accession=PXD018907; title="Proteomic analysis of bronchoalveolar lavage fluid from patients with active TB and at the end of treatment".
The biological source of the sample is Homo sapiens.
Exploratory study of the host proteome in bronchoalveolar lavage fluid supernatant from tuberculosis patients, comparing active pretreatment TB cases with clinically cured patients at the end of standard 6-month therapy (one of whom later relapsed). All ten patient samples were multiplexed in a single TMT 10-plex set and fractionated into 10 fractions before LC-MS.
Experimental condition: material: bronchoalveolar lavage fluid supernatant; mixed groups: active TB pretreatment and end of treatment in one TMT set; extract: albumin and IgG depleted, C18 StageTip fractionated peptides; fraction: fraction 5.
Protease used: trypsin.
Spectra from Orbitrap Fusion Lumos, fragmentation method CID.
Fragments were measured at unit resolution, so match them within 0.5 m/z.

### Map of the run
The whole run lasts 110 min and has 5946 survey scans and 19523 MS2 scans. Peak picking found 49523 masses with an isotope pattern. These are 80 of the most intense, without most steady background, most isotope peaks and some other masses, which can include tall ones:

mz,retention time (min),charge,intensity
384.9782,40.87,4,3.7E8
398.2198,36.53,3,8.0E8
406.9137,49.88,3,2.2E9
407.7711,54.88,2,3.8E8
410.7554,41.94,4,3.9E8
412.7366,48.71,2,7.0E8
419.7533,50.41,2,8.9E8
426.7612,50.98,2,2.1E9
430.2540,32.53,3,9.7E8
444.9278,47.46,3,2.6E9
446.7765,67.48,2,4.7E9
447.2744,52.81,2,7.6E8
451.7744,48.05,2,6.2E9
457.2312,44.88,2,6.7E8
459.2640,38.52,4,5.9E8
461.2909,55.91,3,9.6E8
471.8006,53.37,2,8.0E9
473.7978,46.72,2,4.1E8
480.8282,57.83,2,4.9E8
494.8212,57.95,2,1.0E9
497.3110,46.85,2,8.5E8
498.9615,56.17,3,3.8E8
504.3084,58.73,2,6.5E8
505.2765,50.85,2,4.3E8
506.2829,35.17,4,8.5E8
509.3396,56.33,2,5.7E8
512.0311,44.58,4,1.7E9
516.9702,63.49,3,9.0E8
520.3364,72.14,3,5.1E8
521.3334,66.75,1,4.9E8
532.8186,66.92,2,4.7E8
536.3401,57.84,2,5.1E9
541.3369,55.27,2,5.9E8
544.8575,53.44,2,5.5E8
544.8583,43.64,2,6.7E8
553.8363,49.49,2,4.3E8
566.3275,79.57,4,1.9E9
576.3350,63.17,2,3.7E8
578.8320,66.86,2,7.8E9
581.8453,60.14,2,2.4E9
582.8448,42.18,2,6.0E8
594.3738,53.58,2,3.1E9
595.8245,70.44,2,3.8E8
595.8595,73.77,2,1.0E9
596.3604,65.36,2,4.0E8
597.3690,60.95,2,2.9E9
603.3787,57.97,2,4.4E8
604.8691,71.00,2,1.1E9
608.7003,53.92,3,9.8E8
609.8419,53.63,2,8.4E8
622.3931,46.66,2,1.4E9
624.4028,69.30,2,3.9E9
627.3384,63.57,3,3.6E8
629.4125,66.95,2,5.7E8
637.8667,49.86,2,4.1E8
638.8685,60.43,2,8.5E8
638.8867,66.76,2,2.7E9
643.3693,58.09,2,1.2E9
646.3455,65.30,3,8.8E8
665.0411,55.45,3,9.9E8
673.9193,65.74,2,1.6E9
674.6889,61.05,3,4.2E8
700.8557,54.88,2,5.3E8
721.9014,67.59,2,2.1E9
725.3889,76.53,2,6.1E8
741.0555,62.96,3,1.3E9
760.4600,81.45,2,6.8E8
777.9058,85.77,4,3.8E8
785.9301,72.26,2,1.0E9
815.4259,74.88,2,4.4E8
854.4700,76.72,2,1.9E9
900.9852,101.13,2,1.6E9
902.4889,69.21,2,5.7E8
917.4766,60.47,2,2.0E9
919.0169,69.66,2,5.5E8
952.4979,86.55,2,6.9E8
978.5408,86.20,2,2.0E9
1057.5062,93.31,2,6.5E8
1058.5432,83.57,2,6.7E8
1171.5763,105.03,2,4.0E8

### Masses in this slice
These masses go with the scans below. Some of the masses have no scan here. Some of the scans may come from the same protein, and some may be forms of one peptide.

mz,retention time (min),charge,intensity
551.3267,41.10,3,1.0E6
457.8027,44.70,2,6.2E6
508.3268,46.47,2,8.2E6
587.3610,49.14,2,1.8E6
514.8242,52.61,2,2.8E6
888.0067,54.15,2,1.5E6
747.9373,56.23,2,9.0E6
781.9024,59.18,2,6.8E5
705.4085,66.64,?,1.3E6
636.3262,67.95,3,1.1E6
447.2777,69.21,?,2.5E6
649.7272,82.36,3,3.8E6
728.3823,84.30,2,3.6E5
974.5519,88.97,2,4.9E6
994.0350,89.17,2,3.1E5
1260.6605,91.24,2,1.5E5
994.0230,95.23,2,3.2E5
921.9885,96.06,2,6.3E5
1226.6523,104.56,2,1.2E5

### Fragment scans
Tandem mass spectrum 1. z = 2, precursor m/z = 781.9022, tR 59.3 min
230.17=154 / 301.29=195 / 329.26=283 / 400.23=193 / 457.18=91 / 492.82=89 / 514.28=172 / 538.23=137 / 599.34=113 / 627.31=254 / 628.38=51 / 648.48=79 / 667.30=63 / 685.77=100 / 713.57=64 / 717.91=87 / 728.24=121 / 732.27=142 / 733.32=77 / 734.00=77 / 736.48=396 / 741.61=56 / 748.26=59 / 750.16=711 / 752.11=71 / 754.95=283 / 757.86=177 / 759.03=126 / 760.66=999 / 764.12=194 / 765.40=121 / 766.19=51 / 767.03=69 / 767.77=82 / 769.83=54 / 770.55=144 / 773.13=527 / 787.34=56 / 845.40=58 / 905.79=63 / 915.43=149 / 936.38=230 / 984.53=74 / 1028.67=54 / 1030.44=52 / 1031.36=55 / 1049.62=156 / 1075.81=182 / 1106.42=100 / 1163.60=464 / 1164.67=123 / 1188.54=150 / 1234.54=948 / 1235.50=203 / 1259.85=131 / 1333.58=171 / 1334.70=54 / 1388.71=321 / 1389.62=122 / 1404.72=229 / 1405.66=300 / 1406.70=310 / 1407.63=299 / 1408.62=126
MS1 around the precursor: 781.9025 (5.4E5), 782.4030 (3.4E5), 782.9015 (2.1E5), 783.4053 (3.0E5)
Explained peaks: y5 at 648.48; y7 +C(cam)Q at 936.38; y8 +I at 1049.62; y9 +G at 1106.42; y10 +G at 1163.60; y11 +A at 1234.54; b1 +(tmt)-V at 329.26; b2 +A at 400.23; b3 +G at 457.18; b4 +G at 514.28; b5 +I at 627.31; b6 +C(cam) at 787.34; b7 +Q at 915.43; b9 +C(cam)L at 1188.54; b11 +AE at 1388.71; y8-H2O at 1031.36; a1 at 301.29; a5 at 599.34; p-H2O 2+ at 773.13; b5 isotope at 628.38; y10 isotope at 1164.67; y11 isotope at 1235.50; b11 isotope at 1389.62
Shortlist:
- (tmt)-VAGGIC(cam)QC(cam)LAER	almost certain
Source protein: Pulmonary surfactant-associated protein B (SFTPB, P07988)

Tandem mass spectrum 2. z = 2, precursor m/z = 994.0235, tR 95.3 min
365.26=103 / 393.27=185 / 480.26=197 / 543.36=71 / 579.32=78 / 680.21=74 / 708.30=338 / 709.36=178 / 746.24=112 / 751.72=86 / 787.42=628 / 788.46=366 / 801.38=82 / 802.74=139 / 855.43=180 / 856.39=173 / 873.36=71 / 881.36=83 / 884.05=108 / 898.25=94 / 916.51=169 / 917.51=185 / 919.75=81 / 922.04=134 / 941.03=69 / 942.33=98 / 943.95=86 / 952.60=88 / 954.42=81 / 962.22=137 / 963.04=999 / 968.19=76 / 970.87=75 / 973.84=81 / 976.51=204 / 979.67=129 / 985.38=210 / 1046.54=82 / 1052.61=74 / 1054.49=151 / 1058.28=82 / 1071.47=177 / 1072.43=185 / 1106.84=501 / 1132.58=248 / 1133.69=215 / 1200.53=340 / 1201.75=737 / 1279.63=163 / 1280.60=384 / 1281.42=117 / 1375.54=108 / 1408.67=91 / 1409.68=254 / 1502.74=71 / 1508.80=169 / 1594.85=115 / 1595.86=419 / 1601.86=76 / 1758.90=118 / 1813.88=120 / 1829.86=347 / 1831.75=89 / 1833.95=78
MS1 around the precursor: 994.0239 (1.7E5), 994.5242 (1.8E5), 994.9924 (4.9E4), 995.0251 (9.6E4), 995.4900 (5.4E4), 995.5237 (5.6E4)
Explained peaks: y5 at 543.36; y7 +PF at 787.42; y8 +E at 916.51; y10 +SE at 1132.58; y12 +EF at 1408.67; y14 +SV at 1594.85; b1 +(tmt)-Y at 393.27; b2 +S at 480.26; b3 +V at 579.32; b4 +E at 708.30; b5 +F at 855.43; b6 +S at 942.33; b7 +E at 1071.47; b8 +E at 1200.53; a1 at 365.26; y11 or b9-H2O at 1279.63; b4 isotope at 709.36; y7 isotope at 788.46; y10 isotope at 1133.69
Shortlist:
- (tmt)-YSVEFSEEPFGVIVR	almost certain
Source protein: Lysosomal alpha-glucosidase (GAA, P10253)

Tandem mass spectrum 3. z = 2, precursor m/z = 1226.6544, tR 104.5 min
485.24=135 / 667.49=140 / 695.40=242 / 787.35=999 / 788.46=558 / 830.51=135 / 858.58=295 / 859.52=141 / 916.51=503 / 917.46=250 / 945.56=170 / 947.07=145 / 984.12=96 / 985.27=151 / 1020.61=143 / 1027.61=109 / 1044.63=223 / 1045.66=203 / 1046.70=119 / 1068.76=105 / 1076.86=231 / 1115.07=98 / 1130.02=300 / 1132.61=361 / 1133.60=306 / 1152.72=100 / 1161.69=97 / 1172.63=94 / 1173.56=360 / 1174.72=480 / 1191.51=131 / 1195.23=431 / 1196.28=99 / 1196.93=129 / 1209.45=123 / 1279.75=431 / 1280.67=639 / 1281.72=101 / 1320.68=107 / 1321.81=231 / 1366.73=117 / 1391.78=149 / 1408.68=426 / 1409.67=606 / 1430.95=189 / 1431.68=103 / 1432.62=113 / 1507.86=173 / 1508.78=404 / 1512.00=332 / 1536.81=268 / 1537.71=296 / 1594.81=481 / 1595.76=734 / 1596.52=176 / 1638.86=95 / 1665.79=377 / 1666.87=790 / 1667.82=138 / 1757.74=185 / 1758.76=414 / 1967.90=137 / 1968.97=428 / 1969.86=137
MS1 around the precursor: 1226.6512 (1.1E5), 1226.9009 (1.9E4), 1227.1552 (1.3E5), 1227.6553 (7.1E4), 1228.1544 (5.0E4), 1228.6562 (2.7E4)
Relative to scan 2, the neutral mass is about 465.26 Da heavier. The peaks in common include that scan's y7, y8, y10, y12 and y14. Shifted by that mass: that scan's b1 to 858.58 (b6 here), b2 to 945.56 (b7 here), b3 to 1044.63 (b8 here), b4 to 1173.56 (b9 here), b5 to 1320.68 (b10 here).
Explained peaks: y7 at 787.35; y8 +E at 916.51; y10 +SE at 1132.61; y11 +F at 1279.75; y12 +E at 1408.68; y13 +V at 1507.86; y14 +S at 1594.81; y15 +Y at 1757.74; y17 +PL at 1967.90; y19 2+ +PS at 1076.86; b3 +(tmt)-APS at 485.24; b5 +PL at 695.40; b6 +Y at 858.58; b7 +S at 945.56; b8 +V at 1044.63; b9 +E at 1173.56; b10 +F at 1320.68; b12 +SE at 1536.81; b13 +E at 1665.79; a5 at 667.49; a6 at 830.51; y9-H2O or b8-NH3 at 1027.61; y7 isotope at 788.46; b6 isotope at 859.52; y8 isotope at 917.46; y10 isotope at 1133.60; b12 isotope at 1537.71
Shortlist:
- (tmt)-APSPLYSVEFSEEPFGVIVR	almost certain
Source protein: Lysosomal alpha-glucosidase (GAA, P10253)

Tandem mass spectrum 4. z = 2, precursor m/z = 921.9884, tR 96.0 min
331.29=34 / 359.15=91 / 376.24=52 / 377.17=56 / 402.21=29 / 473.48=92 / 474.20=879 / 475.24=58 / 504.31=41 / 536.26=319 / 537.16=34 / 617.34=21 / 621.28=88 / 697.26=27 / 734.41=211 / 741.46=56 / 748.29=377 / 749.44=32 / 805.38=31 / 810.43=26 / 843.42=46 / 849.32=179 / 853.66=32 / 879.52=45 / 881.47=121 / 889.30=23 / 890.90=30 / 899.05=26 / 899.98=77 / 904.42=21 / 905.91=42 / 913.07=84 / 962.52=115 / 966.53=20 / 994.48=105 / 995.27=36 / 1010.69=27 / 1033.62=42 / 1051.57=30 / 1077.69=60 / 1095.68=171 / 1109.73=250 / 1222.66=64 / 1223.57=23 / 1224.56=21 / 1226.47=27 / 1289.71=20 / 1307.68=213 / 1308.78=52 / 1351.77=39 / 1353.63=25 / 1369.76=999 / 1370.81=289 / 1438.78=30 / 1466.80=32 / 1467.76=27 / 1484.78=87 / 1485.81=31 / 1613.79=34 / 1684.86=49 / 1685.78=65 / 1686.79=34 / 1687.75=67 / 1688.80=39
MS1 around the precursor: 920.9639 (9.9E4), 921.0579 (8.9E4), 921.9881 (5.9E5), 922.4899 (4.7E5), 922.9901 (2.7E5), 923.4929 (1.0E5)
Explained peaks: y1 +K(tmt) at 376.24; y3 +GA at 504.31; y4 +I at 617.34; y5 +M at 748.29; y6 +M at 879.52; y8 +TE at 1109.73; y10 +ED at 1353.63; y11 +I at 1466.80; b1 +(tmt)-F at 377.17; b4 +IED at 734.41; b7 +TEM at 1095.68; b8 +M at 1226.47; y1-NH3 at 359.15; b7-H2O at 1077.69; p-H2O 2+ at 913.07; y5 isotope at 749.44
Shortlist:
- (tmt)-FIEDTEMMIGAK(tmt)	almost certain
Source protein: Sodium- and chloride-dependent neutral and basic amino acid transporter B(0+) (SLC6A14, Q9UN76)

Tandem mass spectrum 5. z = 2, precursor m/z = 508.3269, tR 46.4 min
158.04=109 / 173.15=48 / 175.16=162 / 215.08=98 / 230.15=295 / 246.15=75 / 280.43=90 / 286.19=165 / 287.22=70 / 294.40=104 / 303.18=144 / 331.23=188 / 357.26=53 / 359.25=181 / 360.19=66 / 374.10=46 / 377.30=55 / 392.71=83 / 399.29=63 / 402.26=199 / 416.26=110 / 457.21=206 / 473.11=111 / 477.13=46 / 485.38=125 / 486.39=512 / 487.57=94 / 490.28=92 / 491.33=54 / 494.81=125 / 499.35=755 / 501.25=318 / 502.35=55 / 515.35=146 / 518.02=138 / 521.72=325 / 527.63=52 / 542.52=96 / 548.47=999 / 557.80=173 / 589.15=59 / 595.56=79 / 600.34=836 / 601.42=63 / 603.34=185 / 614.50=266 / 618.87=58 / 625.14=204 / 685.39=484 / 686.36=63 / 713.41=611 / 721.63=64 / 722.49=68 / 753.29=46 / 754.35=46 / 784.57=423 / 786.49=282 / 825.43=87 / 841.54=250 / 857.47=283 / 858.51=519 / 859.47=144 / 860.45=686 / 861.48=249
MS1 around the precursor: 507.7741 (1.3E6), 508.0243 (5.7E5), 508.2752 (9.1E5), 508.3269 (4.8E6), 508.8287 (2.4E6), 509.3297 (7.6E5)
Explained peaks: y1 +R at 175.16; y4 +IAG at 416.26; y5 +V at 515.35; y6 +V at 614.50; y7 +A at 685.39; b1 +(tmt)-T at 331.23; b2 +A at 402.26; b3 +V at 501.25; b4 +V at 600.34; b5 +I at 713.41; b6 +A at 784.57; b7 +G at 841.54; y1-NH3 at 158.04; y2-NH3 at 215.08; y3-NH3 at 286.19; y4-NH3 at 399.29; y3 or a1 at 303.18; p-H2O 2+ at 499.35; b3 isotope at 502.35; b4 isotope at 601.42; y7 isotope at 686.36
Shortlist:
- (tmt)-TAVVIAGR	almost certain
Source protein: Antithrombin-III (SERPINC1, P01008)

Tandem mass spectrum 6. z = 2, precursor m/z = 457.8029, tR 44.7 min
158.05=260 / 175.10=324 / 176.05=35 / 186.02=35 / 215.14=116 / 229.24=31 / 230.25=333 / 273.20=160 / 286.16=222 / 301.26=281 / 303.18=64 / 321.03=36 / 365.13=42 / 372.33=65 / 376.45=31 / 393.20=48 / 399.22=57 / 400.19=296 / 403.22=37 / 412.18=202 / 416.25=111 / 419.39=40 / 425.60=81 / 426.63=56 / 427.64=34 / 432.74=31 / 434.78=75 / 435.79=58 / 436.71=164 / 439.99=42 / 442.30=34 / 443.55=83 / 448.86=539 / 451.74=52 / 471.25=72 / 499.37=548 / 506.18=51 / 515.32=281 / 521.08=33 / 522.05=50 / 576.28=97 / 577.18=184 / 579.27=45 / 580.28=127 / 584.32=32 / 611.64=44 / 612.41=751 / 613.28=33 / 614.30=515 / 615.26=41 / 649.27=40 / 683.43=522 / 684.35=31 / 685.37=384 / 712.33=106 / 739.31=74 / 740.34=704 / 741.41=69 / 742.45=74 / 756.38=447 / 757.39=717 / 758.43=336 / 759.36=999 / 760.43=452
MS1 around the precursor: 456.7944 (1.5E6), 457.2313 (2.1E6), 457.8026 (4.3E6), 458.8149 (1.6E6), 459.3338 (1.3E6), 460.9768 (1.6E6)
Against scan 5, the neutral mass is about 101.05 Da lighter. Shared peaks include scan 5's y1, y4, y5 and y6. Moved by the same mass: that scan's b2 to 301.26 (b1 here), b3 to 400.19 (b2 here), b4 to 499.37 (b3 here), b5 to 612.41 (b4 here), b6 to 683.43 (b5 here).
Explained peaks: y1 +R at 175.10; y3 +AG at 303.18; y4 +I at 416.25; y5 +V at 515.32; y6 +V at 614.30; b1 +(tmt)-A at 301.26; b2 +V at 400.19; b3 +V at 499.37; b4 +I at 612.41; b5 +A at 683.43; b6 +G at 740.34; y1-NH3 at 158.05; y2-NH3 at 215.14; y3-NH3 at 286.16; y4-NH3 at 399.22; a1 at 273.20; a2 at 372.33; a3 at 471.25; p-H2O 2+ at 448.86; b4 isotope at 613.28; y6 isotope at 615.26; b5 isotope at 684.35; b6 isotope at 741.41
Shortlist:
- (tmt)-AVVIAGR	almost certain
Source protein: Antithrombin-III (SERPINC1, P01008)

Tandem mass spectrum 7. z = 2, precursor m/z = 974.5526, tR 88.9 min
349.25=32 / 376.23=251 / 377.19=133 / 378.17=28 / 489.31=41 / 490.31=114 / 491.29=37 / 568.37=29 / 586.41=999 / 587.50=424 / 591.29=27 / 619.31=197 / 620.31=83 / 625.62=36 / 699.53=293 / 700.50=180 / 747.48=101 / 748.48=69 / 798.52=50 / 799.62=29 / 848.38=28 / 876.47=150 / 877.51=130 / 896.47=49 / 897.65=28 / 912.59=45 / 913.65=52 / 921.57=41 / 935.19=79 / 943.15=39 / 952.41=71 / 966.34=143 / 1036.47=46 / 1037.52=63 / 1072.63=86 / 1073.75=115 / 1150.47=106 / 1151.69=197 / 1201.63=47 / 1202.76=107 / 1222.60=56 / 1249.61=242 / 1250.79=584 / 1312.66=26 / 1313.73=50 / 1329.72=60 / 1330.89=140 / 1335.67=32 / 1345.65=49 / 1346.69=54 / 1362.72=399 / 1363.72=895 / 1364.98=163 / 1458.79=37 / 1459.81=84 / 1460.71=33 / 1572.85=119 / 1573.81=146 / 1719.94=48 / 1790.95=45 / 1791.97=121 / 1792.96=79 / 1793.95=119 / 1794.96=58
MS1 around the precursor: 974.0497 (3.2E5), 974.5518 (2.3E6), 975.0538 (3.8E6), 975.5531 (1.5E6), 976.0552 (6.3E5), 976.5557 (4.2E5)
Explained peaks: y1 +K(tmt) at 376.23; y2 +L at 489.31; y3 +P at 586.41; y4 +L at 699.53; y5 +V at 798.52; y6 +N at 912.59; y7 +C(cam) at 1072.63; y8 +E at 1201.63; y9 +Q at 1329.72; y10 +E at 1458.79; b1 +(tmt)-F at 377.19; b2 +L at 490.31; b3 +E at 619.31; b4 +Q at 747.48; b5 +E at 876.47; b6 +C(cam) at 1036.47; b7 +N at 1150.47; b8 +V at 1249.61; b9 +L at 1362.72; b10 +P at 1459.81; b11 +L at 1572.85; y3-H2O at 568.37; y9-NH3 at 1312.66; b9-NH3 at 1345.65; a1 at 349.25; a3 at 591.29; a5 at 848.38; b1 isotope at 378.17; b2 isotope at 491.29; y3 isotope at 587.50; b3 isotope at 620.31; y5 isotope at 799.62; b10 isotope at 1460.71
Shortlist:
- (tmt)-FLEQEC(cam)NVLPLK(tmt)	almost certain
Source protein: Pulmonary surfactant-associated protein B (SFTPB, P07988)

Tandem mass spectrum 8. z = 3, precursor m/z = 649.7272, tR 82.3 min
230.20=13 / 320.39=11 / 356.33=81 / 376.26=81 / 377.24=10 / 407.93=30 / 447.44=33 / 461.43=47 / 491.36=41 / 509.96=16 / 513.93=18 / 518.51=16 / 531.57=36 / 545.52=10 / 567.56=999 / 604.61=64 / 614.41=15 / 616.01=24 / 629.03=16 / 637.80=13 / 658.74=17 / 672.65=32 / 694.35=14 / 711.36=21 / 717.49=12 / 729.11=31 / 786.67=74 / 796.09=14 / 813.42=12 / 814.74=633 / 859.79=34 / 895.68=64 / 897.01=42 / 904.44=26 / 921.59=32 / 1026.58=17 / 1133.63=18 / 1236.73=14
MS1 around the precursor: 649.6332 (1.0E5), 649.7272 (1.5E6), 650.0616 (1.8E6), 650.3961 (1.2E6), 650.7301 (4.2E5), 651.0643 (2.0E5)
Explained peaks: y1 +K(tmt) at 376.26; y2 +D at 491.36; y4 +LL at 717.49; y5 +P at 814.74; y5 2+ at 407.93; y7 +PD at 1026.58; y9 +PL at 1236.73; b4 at 711.36; b4 2+ at 356.33; b6 +PL at 921.59; b6 2+ at 461.43; b8 +PD at 1133.63; b8 2+ at 567.56; b9 2+ +P at 616.01; b10 2+ +L at 672.65; b11 2+ +L at 729.11; b12 2+ +D at 786.67; y1 isotope at 377.24
Shortlist:
- (tmt)-PLRDPLPDPLLDK(tmt)	almost certain
Source protein: Pulmonary surfactant-associated protein B (SFTPB, P07988)

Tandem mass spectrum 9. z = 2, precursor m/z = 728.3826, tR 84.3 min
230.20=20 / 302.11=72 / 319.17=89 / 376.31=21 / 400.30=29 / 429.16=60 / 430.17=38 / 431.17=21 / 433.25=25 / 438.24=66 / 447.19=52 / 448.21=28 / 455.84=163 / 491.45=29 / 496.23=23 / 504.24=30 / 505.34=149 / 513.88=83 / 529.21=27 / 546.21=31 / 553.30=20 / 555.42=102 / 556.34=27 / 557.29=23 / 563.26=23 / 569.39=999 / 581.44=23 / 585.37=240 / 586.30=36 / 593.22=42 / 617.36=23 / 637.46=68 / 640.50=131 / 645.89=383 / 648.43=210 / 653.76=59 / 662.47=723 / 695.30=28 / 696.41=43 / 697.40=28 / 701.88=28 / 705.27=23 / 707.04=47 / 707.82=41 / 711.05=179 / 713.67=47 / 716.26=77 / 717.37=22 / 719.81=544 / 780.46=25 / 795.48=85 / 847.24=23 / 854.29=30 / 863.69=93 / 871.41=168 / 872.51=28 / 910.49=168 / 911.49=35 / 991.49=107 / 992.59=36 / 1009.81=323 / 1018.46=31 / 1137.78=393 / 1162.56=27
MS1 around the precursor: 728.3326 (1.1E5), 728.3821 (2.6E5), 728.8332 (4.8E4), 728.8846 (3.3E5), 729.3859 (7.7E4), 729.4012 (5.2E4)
Explained peaks: y2 +WN at 319.17; y3 +Q at 447.19; y4 +V at 546.21; y7 +PLD at 871.41; y8 +F at 1018.46; b2 +(tmt)-AH at 438.24; b3 +F at 585.37; b5 +PL at 795.48; b6 +D at 910.49; b6 2+ at 455.84; b7 2+ +V at 505.34; b8 +Q at 1137.78; b9 2+ +W at 662.47; y2-NH3 at 302.11; y3-H2O at 429.16; y4-NH3 at 529.21; b7-H2O at 991.49; b8 2+ or y9-H2O 2+ at 569.39; p-H2O 2+ at 719.81; b3 isotope at 586.30; y7 isotope at 872.51; b6 isotope at 911.49; b7-H2O isotope at 992.59
Shortlist:
- (tmt)-AHFPLDVQWN	almost certain
Source protein: Lysosomal alpha-glucosidase (GAA, P10253)

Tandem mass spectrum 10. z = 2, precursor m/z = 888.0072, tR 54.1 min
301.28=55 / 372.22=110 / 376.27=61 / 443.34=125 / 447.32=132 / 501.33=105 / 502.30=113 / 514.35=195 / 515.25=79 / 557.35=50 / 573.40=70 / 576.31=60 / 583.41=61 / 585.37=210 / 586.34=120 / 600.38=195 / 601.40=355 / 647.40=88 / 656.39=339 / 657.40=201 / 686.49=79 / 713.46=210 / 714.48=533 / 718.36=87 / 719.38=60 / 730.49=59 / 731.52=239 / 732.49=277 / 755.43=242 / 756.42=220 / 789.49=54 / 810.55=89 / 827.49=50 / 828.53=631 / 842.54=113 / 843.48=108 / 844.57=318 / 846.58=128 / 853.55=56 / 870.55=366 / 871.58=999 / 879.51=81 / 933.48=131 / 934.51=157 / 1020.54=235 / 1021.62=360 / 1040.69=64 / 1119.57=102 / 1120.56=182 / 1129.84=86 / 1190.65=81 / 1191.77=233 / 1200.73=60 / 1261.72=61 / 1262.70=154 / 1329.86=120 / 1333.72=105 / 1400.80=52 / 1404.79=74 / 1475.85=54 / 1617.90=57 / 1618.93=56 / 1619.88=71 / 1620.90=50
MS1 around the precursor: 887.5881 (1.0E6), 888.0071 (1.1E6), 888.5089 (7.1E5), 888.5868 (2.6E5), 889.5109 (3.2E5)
Explained peaks: y1 +K(tmt) at 376.27; y2 +A at 447.32; y3 +E at 576.31; y4 +A at 647.40; y5 +A at 718.36; y6 +A at 789.49; y8 +GS at 933.48; y9 +S at 1020.54; y10 +V at 1119.57; y11 +A at 1190.65; y12 +A at 1261.72; b1 +(tmt)-A at 301.28; b2 +A at 372.22; b3 +A at 443.34; b4 +A at 514.35; b5 +A at 585.37; b6 +A at 656.39; b7 +V at 755.43; b8 +S at 842.54; a5 at 557.35; b4 isotope at 515.25
Shortlist:
- (tmt)-AAAAAAVSGSAAAEAK(tmt)	almost certain
Source protein: Attractin (ATRN, O75882)

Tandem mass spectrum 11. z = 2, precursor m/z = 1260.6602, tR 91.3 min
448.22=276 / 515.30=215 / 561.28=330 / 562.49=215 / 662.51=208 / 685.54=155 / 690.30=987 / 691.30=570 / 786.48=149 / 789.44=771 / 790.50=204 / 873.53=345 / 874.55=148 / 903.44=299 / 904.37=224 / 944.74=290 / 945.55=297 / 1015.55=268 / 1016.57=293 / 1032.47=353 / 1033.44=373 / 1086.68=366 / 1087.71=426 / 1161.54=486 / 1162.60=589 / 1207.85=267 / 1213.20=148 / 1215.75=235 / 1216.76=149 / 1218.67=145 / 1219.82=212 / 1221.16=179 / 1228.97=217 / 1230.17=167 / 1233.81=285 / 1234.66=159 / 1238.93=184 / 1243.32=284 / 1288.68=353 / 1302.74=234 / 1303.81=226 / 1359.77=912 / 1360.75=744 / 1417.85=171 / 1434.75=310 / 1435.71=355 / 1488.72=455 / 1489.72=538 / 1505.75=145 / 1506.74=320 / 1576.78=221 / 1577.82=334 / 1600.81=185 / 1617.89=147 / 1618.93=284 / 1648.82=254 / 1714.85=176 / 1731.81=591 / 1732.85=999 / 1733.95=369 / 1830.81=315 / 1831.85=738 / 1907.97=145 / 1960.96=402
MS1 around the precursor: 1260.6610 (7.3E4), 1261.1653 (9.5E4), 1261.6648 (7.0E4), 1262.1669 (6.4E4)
Explained peaks: y5 at 515.30; y7 +AV at 685.54; y8 +T at 786.48; y9 +S at 873.53; y11 +AA at 1015.55; y12 +A at 1086.68; y13 +E at 1215.75; y14 +S at 1302.74; y15 +G at 1359.77; y16 +E at 1488.72; y17 +E at 1617.89; y18 +N at 1731.81; y19 +V at 1830.81; b2 +(tmt)-AF at 448.22; b3 +L at 561.28; b4 +E at 690.30; b5 +V at 789.44; b6 +N at 903.44; b7 +E at 1032.47; b8 +E at 1161.54; b9 +G at 1218.67; b11 +SE at 1434.75; b12 +A at 1505.75; b13 +A at 1576.78; y17-NH3 at 1600.81; y18-NH3 at 1714.85; b4 isotope at 691.30; b5 isotope at 790.50; y9 isotope at 874.55; y13 isotope at 1216.76; y14 isotope at 1303.81; y15 isotope at 1360.75
Shortlist:
- (tmt)-AFLEVNEEGSEAAASTAVVIAGR	almost certain
Source protein: Antithrombin-III (SERPINC1, P01008)

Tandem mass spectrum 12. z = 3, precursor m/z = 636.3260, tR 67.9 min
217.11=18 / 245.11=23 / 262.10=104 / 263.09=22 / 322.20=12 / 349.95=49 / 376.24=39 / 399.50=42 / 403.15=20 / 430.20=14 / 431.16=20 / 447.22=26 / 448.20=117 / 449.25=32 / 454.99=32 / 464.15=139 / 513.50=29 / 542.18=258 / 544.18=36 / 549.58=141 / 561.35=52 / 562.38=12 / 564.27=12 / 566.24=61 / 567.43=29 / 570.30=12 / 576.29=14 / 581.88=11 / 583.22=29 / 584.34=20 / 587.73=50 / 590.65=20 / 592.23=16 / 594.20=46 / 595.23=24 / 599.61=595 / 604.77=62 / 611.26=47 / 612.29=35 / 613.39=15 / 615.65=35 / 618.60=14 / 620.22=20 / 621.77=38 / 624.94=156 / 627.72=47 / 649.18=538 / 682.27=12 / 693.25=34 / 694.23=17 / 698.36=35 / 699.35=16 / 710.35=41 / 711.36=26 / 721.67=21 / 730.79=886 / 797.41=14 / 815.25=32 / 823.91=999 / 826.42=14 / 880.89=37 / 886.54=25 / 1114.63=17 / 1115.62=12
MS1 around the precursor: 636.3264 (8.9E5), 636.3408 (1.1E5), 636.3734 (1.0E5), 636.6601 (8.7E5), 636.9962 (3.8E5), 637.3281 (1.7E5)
Explained peaks: y1 +K(tmt) at 376.24; y2 +A at 447.22; y3 +N at 561.35; y4 +H at 698.36; y6 2+ +EV at 464.15; y7 2+ +V at 513.50; y8 2+ +G at 542.18; y9 2+ +D at 599.61; y10 2+ +V at 649.18; y12 2+ +WY at 823.91; y12 3+ at 549.58; b2 +FN at 262.10; b3 +W at 448.20; b4 +Y at 611.26; b5 +V at 710.35; b2-NH3 at 245.11; b3-NH3 at 431.16; b4-NH3 at 594.20; b5-NH3 at 693.25; a4 at 583.22; b12 2+ or y11 2+ at 730.79; b3 isotope at 449.25; y3 isotope at 562.38; b4-NH3 isotope at 595.23; b5-NH3 isotope at 694.23; y4 isotope at 699.35
Shortlist:
- FNWYVDGVEVHNAK(tmt)	almost certain
Source protein: Immunoglobulin gamma-1 heavy chain (P0DOX5) (or a close relative)

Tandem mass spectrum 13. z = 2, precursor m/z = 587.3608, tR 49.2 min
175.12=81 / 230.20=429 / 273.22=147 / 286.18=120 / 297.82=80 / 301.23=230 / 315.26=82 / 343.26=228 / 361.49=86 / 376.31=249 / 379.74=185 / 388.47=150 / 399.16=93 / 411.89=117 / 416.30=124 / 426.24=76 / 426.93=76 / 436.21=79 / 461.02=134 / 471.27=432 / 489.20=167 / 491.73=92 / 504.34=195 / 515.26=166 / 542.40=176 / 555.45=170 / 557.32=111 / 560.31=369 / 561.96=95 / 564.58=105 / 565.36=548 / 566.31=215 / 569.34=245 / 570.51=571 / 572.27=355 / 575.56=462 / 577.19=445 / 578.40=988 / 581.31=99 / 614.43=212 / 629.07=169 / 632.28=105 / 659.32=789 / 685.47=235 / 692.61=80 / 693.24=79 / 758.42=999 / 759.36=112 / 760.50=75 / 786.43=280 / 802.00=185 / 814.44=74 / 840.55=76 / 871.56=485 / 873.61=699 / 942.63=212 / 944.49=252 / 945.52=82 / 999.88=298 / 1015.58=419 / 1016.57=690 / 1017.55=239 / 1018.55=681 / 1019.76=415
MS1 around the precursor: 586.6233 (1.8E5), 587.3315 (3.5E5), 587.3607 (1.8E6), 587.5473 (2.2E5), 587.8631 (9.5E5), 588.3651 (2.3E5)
Relative to scan 5, the neutral mass is about 158.07 Da heavier. Shared peaks include that scan's y1, y4, y5, y6 and y7. Moved by the same mass: scan 5's b1 to 489.20 (b3 here), b2 to 560.31 (b4 here), b3 to 659.32 (b5 here), b4 to 758.42 (b6 here), b5 to 871.56 (b7 here).
Explained peaks: y1 +R at 175.12; y4 +IAG at 416.30; y5 +V at 515.26; y6 +V at 614.43; y7 +A at 685.47; y7 2+ at 343.26; y8 +T at 786.43; y9 +S at 873.61; b1 +(tmt)-A at 301.23; b2 +S at 388.47; b3 +T at 489.20; b4 +A at 560.31; b5 +V at 659.32; b6 +V at 758.42; b7 +I at 871.56; b8 +A at 942.63; y3-NH3 at 286.18; y4-NH3 at 399.16; b3-H2O at 471.27; b4-H2O at 542.40; a1 at 273.22; p-H2O 2+ at 578.40; b6 isotope at 759.36
Shortlist:
- (tmt)-ASTAVVIAGR	almost certain
Source protein: Antithrombin-III (SERPINC1, P01008)

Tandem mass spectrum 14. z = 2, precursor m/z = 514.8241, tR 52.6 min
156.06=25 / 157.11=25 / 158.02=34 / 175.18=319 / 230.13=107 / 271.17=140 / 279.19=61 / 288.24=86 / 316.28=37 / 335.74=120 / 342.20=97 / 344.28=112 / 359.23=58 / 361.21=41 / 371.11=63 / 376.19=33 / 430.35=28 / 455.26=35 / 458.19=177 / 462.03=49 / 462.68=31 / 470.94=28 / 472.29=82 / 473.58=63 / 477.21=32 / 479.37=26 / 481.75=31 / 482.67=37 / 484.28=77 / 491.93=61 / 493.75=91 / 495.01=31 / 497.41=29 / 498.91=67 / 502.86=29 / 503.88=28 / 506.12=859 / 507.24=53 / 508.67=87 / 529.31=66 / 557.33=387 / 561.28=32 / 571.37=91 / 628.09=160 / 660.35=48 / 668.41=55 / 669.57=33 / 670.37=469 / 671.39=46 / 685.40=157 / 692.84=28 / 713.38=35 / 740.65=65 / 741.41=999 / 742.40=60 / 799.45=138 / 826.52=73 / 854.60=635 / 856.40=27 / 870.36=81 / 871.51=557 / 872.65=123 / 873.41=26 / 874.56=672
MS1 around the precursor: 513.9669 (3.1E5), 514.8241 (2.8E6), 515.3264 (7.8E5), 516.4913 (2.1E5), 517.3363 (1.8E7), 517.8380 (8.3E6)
Explained peaks: y1 +R at 175.18; y2 +I at 288.24; y3 +A at 359.23; y4 +L at 472.29; y5 +V at 571.37; y6 +N at 685.40; b1 +(tmt)-N at 344.28; b2 +N at 458.19; b3 +V at 557.33; b4 +L at 670.37; b5 +A at 741.41; b6 +I at 854.60; y1-H2O at 157.11; y2-NH3 at 271.17; y3-NH3 at 342.20; y4-NH3 at 455.26; y6-NH3 at 668.41; a1 at 316.28; a3 at 529.31; a6 at 826.52; p-H2O 2+ at 506.12; b4 isotope at 671.39; b5 isotope at 742.40
Shortlist:
- (tmt)-NNVLAIR	highly likely
Source protein: Olfactomedin-4 (OLFM4, Q6UX06)

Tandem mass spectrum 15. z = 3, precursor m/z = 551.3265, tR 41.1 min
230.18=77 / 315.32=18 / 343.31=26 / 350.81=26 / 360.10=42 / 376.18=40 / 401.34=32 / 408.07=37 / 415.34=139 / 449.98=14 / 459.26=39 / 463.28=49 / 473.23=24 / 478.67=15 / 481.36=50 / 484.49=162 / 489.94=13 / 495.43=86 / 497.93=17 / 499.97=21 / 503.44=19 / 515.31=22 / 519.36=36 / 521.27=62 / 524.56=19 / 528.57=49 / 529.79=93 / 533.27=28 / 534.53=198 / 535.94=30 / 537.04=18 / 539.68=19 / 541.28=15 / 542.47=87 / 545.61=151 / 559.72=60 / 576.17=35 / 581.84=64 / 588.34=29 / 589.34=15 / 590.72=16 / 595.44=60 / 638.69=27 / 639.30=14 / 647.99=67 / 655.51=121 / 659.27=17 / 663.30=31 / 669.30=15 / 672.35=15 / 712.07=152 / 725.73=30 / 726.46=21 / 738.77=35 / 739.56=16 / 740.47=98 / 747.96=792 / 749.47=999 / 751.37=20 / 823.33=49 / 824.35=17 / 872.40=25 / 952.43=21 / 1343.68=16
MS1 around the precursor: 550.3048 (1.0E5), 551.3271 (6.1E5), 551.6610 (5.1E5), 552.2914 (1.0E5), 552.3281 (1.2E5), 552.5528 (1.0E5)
Explained peaks: y1 +K(tmt) at 376.18; y2 +S at 463.28; y3 +A at 534.53; y4 +E at 663.30; y5 +C(cam) at 823.33; y6 +E at 952.43; y7 2+ +K(tmt) at 655.51; b1 +(tmt)-L at 343.31; b2 2+ +K(tmt) at 350.81; b3 2+ +E at 415.34; b4 2+ +C(cam) at 495.43; b5 2+ +E at 559.72; b6 2+ +A at 595.44; p-H2O 3+ at 545.61; y5 isotope at 824.35
Shortlist:
- (tmt)-LK(tmt)EC(cam)EASK(tmt)	almost certain
Source protein: Olfactomedin-4 (OLFM4, Q6UX06)

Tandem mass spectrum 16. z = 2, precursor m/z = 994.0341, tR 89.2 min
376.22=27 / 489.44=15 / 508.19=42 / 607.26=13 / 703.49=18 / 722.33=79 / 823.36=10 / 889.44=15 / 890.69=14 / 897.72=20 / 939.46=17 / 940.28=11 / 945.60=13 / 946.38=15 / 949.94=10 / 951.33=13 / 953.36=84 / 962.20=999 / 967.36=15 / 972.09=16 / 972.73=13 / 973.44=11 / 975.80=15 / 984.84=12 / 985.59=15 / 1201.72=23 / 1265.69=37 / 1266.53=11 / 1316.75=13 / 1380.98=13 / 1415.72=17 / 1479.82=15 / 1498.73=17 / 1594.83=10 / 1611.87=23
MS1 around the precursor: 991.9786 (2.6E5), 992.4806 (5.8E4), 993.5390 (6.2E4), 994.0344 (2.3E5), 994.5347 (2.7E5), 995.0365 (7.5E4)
Explained peaks: y1 +K(tmt) at 376.22; y4 +TIL at 703.49; y8 at 1265.69; b2 +(tmt)-YD at 508.19; b4 +VD at 722.33; b10 at 1498.73; b11 +L at 1611.87
Shortlist:
- (tmt)-YDVDTQM(ox)WTILK(tmt)	almost certain
Source protein: Attractin (ATRN, O75882)

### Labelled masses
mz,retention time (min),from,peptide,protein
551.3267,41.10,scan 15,(tmt)-LK(tmt)EC(cam)EASK(tmt),OLFM4
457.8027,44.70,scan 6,(tmt)-AVVIAGR,SERPINC1
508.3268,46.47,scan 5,(tmt)-TAVVIAGR,SERPINC1
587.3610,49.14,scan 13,(tmt)-ASTAVVIAGR,SERPINC1
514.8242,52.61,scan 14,(tmt)-NNVLAIR,OLFM4
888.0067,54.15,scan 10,(tmt)-AAAAAAVSGSAAAEAK(tmt),ATRN
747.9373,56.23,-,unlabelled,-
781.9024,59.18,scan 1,(tmt)-VAGGIC(cam)QC(cam)LAER,SFTPB
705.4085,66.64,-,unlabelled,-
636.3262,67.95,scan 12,FNWYVDGVEVHNAK(tmt),Immunoglobulin gamma-1 heavy chain (P0DOX5) (or a close relative)
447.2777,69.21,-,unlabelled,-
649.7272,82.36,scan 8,(tmt)-PLRDPLPDPLLDK(tmt),SFTPB
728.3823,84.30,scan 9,(tmt)-AHFPLDVQWN,GAA
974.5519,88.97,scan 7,(tmt)-FLEQEC(cam)NVLPLK(tmt),SFTPB
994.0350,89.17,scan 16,(tmt)-YDVDTQM(ox)WTILK(tmt),ATRN
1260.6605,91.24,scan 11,(tmt)-AFLEVNEEGSEAAASTAVVIAGR,SERPINC1
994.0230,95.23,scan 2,(tmt)-YSVEFSEEPFGVIVR,GAA
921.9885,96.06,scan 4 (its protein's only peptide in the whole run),(tmt)-FIEDTEMMIGAK(tmt),SLC6A14 (rests on one peptide)
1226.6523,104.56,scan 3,(tmt)-APSPLYSVEFSEEPFGVIVR,GAA

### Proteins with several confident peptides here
- Scans 1, 7 and 8: 3 peptides of Pulmonary surfactant-associated protein B (SFTPB, P07988). These scans cover residues 95-106, 163-175 and 241-252 of its 381 residues.
- Scans 2, 3 and 9: 3 peptides of Lysosomal alpha-glucosidase (GAA, P10253). These scans cover residues 204-223 and 394-403 of its 952 residues.
- Scans 5, 6, 11 and 13: 4 peptides of Antithrombin-III (SERPINC1, P01008). These scans cover residues 403-425 of its 464 residues.
- Scans 10 and 16: 2 peptides of Attractin (ATRN, O75882). These scans cover residues 84-99 and 537-548 of its 1429 residues.
- Scans 14 and 15: 2 peptides of Olfactomedin-4 (OLFM4, Q6UX06). These scans cover residues 207-213 and 223-230 of its 510 residues.